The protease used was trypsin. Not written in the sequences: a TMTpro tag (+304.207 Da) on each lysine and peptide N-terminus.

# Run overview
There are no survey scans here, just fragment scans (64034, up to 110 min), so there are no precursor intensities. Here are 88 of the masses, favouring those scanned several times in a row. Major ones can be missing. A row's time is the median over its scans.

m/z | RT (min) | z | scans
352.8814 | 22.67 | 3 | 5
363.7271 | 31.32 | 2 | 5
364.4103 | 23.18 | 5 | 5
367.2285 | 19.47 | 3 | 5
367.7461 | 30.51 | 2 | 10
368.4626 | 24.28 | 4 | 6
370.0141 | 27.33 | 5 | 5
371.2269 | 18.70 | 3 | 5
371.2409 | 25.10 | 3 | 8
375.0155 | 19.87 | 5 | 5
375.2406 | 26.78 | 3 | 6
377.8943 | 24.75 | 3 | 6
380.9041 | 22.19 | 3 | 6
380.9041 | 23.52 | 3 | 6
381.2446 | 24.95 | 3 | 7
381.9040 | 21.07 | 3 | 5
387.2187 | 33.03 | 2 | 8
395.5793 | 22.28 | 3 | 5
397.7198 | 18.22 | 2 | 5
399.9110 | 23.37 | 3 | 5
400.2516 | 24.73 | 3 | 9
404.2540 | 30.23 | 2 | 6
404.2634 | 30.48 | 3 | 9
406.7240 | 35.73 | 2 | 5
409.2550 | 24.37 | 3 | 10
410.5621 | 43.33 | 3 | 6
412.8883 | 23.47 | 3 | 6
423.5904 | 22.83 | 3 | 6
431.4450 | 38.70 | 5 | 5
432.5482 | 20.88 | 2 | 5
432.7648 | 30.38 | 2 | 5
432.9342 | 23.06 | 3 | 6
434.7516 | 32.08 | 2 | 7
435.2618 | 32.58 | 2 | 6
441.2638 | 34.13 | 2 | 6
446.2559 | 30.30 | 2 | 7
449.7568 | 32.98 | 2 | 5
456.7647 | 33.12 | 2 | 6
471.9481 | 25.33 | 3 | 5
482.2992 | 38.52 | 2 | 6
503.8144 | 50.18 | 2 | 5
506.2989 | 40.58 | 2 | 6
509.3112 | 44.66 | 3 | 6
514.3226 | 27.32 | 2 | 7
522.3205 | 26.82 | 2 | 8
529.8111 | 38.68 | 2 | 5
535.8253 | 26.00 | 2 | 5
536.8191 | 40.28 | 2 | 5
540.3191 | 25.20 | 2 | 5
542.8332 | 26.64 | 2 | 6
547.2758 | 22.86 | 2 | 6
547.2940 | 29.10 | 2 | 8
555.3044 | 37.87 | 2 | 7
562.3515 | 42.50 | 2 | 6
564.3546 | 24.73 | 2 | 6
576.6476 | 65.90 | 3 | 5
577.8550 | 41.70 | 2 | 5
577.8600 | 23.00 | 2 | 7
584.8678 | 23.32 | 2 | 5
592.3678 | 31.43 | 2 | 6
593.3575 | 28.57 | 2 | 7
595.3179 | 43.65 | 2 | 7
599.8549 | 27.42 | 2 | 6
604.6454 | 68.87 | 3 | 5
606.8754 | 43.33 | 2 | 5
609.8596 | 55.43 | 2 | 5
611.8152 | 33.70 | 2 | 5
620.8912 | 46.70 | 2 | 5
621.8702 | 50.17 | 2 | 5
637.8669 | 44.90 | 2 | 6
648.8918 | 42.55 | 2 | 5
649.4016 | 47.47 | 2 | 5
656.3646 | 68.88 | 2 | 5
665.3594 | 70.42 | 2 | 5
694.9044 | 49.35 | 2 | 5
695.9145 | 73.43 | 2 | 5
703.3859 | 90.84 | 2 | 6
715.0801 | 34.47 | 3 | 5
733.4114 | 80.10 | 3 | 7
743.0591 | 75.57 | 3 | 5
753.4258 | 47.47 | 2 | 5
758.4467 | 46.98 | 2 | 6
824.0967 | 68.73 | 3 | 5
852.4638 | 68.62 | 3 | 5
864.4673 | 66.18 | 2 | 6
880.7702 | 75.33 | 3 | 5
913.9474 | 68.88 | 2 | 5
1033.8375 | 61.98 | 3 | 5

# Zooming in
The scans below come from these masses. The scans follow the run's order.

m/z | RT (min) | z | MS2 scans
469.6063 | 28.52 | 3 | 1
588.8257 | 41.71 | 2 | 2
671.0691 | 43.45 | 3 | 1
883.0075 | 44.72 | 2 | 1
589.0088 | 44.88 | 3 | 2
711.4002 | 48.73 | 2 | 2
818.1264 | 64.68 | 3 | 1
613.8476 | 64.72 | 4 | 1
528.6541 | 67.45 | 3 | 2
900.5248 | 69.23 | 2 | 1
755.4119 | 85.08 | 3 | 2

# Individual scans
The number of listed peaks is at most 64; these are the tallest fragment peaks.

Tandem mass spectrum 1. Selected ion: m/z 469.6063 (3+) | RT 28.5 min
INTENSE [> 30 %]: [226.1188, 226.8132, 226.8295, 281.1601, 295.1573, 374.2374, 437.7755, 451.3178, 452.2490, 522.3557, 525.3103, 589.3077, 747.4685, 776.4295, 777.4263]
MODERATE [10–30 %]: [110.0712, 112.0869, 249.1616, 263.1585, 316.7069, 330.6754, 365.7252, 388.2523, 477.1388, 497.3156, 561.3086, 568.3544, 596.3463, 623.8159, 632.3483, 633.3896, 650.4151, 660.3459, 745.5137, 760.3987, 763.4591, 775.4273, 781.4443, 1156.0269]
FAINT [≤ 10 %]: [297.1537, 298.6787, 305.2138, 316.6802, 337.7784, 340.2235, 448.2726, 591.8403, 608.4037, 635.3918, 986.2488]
Best hit: M[+15.9949]HAPQAK
P(correct): 0.99
Fragment matches: 110.0712 H immonium, 226.1188 internal PQ, 295.1573 b(2)++, 297.1537 internal APQ, 305.2138 cleaved tag, 330.6754 b(3)++, 365.7252 y(4)-NH3++, 374.2374 y(4)++, 448.2726 precursor-CH4SO+++, 451.3178 y(1), 452.2490 b(1), 522.3557 y(2), 525.3103 b(2)-CH4SO, 561.3086 a(2), 589.3077 b(2), 596.3463 b(3)-CH4SO, 632.3483 a(3), 633.3896 y(3)-NH3, 650.4151 y(3), 660.3459 b(3), 747.4685 y(4)

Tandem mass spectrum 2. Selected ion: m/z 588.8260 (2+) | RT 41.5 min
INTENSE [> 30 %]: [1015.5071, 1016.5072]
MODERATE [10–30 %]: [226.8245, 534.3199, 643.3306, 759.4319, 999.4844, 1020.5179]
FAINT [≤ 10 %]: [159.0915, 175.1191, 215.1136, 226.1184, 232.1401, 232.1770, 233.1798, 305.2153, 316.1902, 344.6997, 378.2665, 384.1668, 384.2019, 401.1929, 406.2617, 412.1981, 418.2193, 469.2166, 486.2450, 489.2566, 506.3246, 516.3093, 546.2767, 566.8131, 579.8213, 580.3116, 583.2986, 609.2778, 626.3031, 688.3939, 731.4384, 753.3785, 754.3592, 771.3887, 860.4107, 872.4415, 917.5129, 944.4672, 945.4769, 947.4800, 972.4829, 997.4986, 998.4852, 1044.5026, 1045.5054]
Best hit: TQPGAWGR
P(correct): 0.99
Fragment matches: 159.0915 W immonium, 175.1191 y(1), 215.1136 y(2)-NH3, 226.1184 internal PGA, 232.1401 y(2), 305.2153 cleaved tag, 378.2665 a(1), 401.1929 y(3)-NH3, 406.2617 b(1), 412.1981 internal PGAW, 418.2193 y(3), 469.2166 internal PGAWG, 489.2566 y(4), 506.3246 a(2), 516.3093 b(2)-H2O, 534.3199 b(2), 546.2767 y(5), 579.8213 precursor-H2O++, 580.3116 precursor-NH3++, 626.3031 y(6)-NH3, 643.3306 y(6), 688.3939 b(4), 731.4384 a(5), 754.3592 y(7)-NH3, 759.4319 b(5), 771.3887 y(7)

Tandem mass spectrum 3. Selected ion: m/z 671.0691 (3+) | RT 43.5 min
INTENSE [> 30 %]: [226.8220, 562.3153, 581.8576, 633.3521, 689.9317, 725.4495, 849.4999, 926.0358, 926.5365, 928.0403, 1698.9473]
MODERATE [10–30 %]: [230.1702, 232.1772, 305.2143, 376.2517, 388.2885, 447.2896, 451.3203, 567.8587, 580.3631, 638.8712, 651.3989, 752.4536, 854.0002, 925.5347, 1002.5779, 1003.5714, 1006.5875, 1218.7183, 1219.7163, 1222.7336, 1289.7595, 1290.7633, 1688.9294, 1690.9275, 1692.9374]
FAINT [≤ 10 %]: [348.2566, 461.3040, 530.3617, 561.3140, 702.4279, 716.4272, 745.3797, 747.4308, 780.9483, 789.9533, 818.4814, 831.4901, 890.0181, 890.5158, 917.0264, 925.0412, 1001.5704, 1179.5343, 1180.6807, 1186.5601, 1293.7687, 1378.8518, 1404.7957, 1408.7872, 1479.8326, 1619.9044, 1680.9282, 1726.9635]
Best hit: AADAPKPTAEK
P(correct): 0.99
Fragment matches: 305.2143 cleaved tag, 348.2566 a(1), 376.2517 b(1), 447.2896 b(2), 451.3203 y(1), 562.3153 b(3), 580.3631 y(2), 581.8576 b(6)++, 633.3521 b(4), 651.3989 y(3), 689.9317 y(7)++, 716.4272 b(9)++, 725.4495 y(8)++, 752.4536 y(4), 780.9483 b(10)++, 818.4814 y(10)++, 831.4901 y(5)-H2O, 849.4999 y(5), 1378.8518 y(7)

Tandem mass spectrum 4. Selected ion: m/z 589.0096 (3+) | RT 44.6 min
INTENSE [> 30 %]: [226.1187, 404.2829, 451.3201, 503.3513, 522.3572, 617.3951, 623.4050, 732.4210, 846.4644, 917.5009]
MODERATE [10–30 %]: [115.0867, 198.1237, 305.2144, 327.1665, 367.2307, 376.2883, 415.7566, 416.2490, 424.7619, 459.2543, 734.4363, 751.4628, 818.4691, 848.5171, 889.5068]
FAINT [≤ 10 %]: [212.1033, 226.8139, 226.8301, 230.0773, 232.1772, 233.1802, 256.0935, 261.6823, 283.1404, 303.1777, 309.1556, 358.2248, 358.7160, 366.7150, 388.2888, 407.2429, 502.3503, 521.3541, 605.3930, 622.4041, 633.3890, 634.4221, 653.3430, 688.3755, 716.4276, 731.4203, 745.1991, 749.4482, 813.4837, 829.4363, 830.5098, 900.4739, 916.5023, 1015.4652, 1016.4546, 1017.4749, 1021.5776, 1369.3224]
Best hit: VVNDNAPQTAK
P(correct): 0.99
Fragment matches: 198.1237 internal PQ-CO, 226.1187 internal PQ, 230.0773 internal ND, 261.6823 y(2)++, 283.1404 internal NAP, 305.2144 cleaved tag, 309.1556 internal PQT-H2O, 327.1665 internal PQT, 367.2307 y(4)-H2O++, 376.2883 a(1), 404.2829 b(1), 415.7566 y(5)-H2O++, 416.2490 y(5)-NH3++, 424.7619 y(5)++, 451.3201 y(1), 503.3513 b(2), 522.3572 y(2), 605.3930 y(3)-H2O, 617.3951 b(3), 623.4050 y(3), 732.4210 b(4), 734.4363 y(4)-NH3, 751.4628 y(4), 818.4691 a(5), 829.4363 b(5)-NH3, 830.5098 y(5)-H2O, 846.4644 b(5), 848.5171 y(5), 889.5068 a(6), 900.4739 b(6)-NH3, 917.5009 b(6)

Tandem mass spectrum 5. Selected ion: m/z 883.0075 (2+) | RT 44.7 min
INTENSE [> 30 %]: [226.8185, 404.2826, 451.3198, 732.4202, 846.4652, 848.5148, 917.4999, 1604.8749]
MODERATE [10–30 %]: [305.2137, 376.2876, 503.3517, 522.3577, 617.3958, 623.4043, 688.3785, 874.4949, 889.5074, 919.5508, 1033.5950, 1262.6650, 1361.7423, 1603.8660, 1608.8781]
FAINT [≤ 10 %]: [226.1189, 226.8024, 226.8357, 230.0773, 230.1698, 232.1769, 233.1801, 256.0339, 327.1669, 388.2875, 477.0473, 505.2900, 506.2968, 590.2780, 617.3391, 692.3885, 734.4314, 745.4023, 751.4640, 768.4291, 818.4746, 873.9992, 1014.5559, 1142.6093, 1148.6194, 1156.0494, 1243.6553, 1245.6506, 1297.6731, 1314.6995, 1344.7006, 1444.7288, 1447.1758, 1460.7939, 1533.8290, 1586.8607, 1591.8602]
The same neutral mass as scan 4, at another charge and at about the same time. Recurring here: that scan's b(4), b(5), b(6), y(1), y(2), y(3), y(4) and y(5).
Best hit: VVNDNAPQTAK
P(correct): 0.99
Fragment matches: 226.1189 internal PQ, 230.0773 internal ND, 305.2137 cleaved tag, 327.1669 internal PQT, 376.2876 a(1), 404.2826 b(1), 451.3198 y(1), 503.3517 b(2), 522.3577 y(2), 617.3958 b(3), 623.4043 y(3), 732.4202 b(4), 734.4314 y(4)-NH3, 751.4640 y(4), 846.4652 b(5), 848.5148 y(5), 873.9992 precursor-H2O++, 874.4949 precursor-NH3++, 889.5074 a(6), 917.4999 b(6), 919.5508 y(6), 1014.5559 b(7), 1033.5950 y(7), 1142.6093 b(8), 1148.6194 y(8), 1243.6553 b(9), 1245.6506 y(9)-NH3, 1262.6650 y(9), 1297.6731 b(10)-NH3, 1314.6995 b(10), 1344.7006 y(10)-NH3, 1361.7423 y(10)

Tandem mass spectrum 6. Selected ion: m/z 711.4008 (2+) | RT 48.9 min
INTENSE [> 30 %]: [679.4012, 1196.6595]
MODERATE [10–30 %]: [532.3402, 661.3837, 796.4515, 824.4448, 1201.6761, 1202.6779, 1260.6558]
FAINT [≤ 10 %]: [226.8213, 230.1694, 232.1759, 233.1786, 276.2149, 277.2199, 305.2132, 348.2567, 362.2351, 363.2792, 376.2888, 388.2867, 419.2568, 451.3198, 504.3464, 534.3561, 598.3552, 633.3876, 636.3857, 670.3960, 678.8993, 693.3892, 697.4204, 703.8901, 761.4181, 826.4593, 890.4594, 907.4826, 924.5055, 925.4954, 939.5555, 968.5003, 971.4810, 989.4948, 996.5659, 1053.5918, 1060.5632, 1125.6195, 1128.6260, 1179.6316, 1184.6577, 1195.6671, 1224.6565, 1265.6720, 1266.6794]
Best hit: GGIEYM[+15.9949]K
P(correct): 0.99
Fragment matches: 305.2132 cleaved tag, 362.2351 b(1), 419.2568 b(2), 451.3198 y(1), 504.3464 a(3), 532.3402 b(3), 534.3561 y(2)-CH4SO, 598.3552 y(2), 633.3876 a(4), 661.3837 b(4), 679.4012 precursor-CH4SO++, 697.4204 y(3)-CH4SO, 761.4181 y(3), 796.4515 a(5), 824.4448 b(5), 826.4593 y(4)-CH4SO, 890.4594 y(4), 907.4826 b(6)-CH4SO, 971.4810 b(6), 996.5659 y(6)-CH4SO, 1060.5632 y(6)

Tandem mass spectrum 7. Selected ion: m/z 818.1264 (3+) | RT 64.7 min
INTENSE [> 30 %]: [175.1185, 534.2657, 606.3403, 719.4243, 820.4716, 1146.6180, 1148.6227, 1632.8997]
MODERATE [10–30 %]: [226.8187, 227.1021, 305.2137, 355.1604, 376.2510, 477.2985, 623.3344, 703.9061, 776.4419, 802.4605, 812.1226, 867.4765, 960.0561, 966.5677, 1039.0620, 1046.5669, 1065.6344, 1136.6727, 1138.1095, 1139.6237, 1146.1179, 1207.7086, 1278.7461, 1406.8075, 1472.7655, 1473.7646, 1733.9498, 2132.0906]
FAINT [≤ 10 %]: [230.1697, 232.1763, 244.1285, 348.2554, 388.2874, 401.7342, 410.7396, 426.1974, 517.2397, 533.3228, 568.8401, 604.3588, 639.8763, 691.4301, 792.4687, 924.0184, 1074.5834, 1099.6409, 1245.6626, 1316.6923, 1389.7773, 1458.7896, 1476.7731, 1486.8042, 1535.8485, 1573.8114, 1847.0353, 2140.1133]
Best hit: ATELTPEQAAAVKPFDR
P(correct): 0.99
Fragment matches: 175.1185 y(1), 227.1021 internal PE, 305.2137 cleaved tag, 348.2554 a(1), 355.1604 internal PEQ, 376.2510 b(1), 426.1974 internal PEQA, 477.2985 b(2), 517.2397 y(4)-NH3, 533.3228 y(6)++, 534.2657 y(4), 568.8401 y(7)++, 604.3588 y(8)++, 606.3403 b(3), 639.8763 y(9)++, 691.4301 a(4), 703.9061 y(10)++, 719.4243 b(4), 802.4605 b(5)-H2O, 812.1226 precursor-H2O+++, 820.4716 b(5), 867.4765 y(13)++, 924.0184 y(14)++, 960.0561 b(13)++, 966.5677 y(5), 1039.0620 y(16)++, 1046.5669 b(7), 1065.6344 y(6), 1136.6727 y(7), 1139.6237 b(16)++, 1207.7086 y(8), 1245.6626 b(9), 1278.7461 y(9), 1316.6923 b(10), 1389.7773 y(10)-NH3, 1406.8075 y(10), 1486.8042 b(12), 1535.8485 y(11), 1632.8997 y(12), 1733.9498 y(13), 1847.0353 y(14)

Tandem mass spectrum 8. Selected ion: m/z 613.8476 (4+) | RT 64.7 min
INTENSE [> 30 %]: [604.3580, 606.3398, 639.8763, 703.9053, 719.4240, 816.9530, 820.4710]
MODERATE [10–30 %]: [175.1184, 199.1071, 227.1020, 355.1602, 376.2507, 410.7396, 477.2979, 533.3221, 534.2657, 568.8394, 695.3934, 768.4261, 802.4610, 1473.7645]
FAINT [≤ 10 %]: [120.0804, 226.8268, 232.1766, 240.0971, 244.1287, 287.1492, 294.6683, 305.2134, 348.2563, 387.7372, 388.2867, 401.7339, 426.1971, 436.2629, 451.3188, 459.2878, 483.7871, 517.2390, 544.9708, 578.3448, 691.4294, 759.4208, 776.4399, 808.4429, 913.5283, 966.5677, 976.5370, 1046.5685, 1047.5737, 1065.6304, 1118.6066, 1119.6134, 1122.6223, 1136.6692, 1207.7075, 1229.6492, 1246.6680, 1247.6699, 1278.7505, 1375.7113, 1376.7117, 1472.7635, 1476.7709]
Same neutral mass as scan 7, at another charge and at about the same time. Shared peaks include that scan's y(6)++, y(7), y(7)++, y(8), y(8)++, y(9), y(9)++ and y(10)++.
Best hit: ATELTPEQAAAVKPFDR
P(correct): 0.99
Fragment matches: 120.0804 F immonium, 175.1184 y(1), 199.1071 internal TP, 227.1020 internal PE, 305.2134 cleaved tag, 348.2563 a(1), 355.1602 internal PEQ, 376.2507 b(1), 426.1971 internal PEQA, 459.2878 b(2)-H2O, 477.2979 b(2), 483.7871 y(5)++, 517.2390 y(4)-NH3, 533.3221 y(6)++, 534.2657 y(4), 544.9708 y(12)+++, 568.8394 y(7)++, 578.3448 a(3), 604.3580 y(8)++, 606.3398 b(3), 639.8763 y(9)++, 691.4294 a(4), 695.3934 y(10)-NH3++, 703.9053 y(10)++, 719.4240 b(4), 759.4208 y(11)-H2O++, 768.4261 y(11)++, 802.4610 b(5)-H2O, 808.4429 y(12)-NH3++, 816.9530 y(12)++, 820.4710 b(5), 966.5677 y(5), 1046.5685 b(7), 1065.6304 y(6), 1136.6692 y(7), 1207.7075 y(8), 1278.7505 y(9)

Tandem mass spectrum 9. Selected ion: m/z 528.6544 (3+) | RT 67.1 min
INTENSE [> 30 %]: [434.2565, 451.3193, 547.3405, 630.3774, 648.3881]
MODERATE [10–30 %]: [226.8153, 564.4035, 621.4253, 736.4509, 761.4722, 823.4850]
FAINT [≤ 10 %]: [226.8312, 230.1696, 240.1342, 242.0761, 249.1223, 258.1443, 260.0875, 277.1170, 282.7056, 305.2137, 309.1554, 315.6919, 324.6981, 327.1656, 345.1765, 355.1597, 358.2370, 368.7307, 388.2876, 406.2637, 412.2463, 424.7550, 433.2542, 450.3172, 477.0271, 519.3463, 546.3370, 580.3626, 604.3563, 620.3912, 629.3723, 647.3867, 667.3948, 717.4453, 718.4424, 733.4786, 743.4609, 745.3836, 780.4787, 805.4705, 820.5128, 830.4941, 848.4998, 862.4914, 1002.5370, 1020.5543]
Best hit: EITLSN[+0.9840]GLK
P(correct): 0.99
Fragment matches: 242.0761 internal SN[+0.9840]G-H2O, 260.0875 internal SN[+0.9840]G, 282.7056 y(2)++, 305.2137 cleaved tag, 368.7307 y(4)++, 406.2637 a(1), 412.2463 y(5)++, 434.2565 b(1), 451.3193 y(1), 519.3463 a(2), 547.3405 b(2), 564.4035 y(2), 620.3912 a(3), 621.4253 y(3), 630.3774 b(3)-H2O, 648.3881 b(3), 718.4424 y(4)-H2O, 733.4786 a(4), 736.4509 y(4), 743.4609 b(4)-H2O, 761.4722 b(4), 805.4705 y(5)-H2O, 820.5128 a(5), 823.4850 y(5), 830.4941 b(5)-H2O, 848.4998 b(5), 1002.5370 b(7)-H2O, 1020.5543 b(7)

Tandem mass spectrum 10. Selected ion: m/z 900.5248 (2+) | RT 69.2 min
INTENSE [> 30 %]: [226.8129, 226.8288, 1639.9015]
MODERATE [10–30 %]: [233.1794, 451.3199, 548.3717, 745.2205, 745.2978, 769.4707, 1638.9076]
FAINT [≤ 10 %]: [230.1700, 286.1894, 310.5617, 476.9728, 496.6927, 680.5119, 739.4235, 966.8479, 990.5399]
Best hit: unknown

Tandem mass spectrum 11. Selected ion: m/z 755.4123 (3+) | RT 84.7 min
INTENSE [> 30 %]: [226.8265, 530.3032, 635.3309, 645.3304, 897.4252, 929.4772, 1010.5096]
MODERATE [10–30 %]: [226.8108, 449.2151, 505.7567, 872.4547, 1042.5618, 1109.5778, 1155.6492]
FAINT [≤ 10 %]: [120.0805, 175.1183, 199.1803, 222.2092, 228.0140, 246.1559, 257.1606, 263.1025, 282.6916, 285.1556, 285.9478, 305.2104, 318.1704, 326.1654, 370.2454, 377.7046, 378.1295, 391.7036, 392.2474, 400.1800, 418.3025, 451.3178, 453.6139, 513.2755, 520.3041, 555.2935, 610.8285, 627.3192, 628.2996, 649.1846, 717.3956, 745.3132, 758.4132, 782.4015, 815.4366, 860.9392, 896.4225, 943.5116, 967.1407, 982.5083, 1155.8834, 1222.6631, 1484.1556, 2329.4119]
Best hit: SQDFDLVIIGGGIN[+0.9840]GAGVAR
P(correct): 0.99
Fragment matches: 120.0805 F immonium, 175.1183 y(1), 246.1559 y(2), 263.1025 internal DF, 285.1556 internal IGGG, 378.1295 internal DFD, 392.2474 b(1), 513.2755 y(6)-NH3, 520.3041 b(2), 530.3032 y(6), 628.2996 y(7)-NH3, 635.3309 b(3), 645.3304 y(7), 758.4132 y(8), 782.4015 b(4), 815.4366 y(9), 872.4547 y(10), 897.4252 b(5), 929.4772 y(11), 982.5083 a(6), 1010.5096 b(6), 1042.5618 y(12), 1109.5778 b(7), 1155.6492 y(13), 1222.6631 b(8)

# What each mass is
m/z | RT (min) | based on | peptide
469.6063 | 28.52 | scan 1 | M[+15.9949]HAPQAK
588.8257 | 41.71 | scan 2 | TQPGAWGR
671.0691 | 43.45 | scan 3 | AADAPKPTAEK
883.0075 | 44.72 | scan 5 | VVNDNAPQTAK
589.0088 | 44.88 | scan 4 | VVNDNAPQTAK
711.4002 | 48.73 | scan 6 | GGIEYM[+15.9949]K
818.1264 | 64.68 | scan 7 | ATELTPEQAAAVKPFDR
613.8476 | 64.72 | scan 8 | ATELTPEQAAAVKPFDR
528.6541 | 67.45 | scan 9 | EITLSN[+0.9840]GLK
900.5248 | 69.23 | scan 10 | unassigned
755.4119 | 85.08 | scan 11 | SQDFDLVIIGGGIN[+0.9840]GAGVAR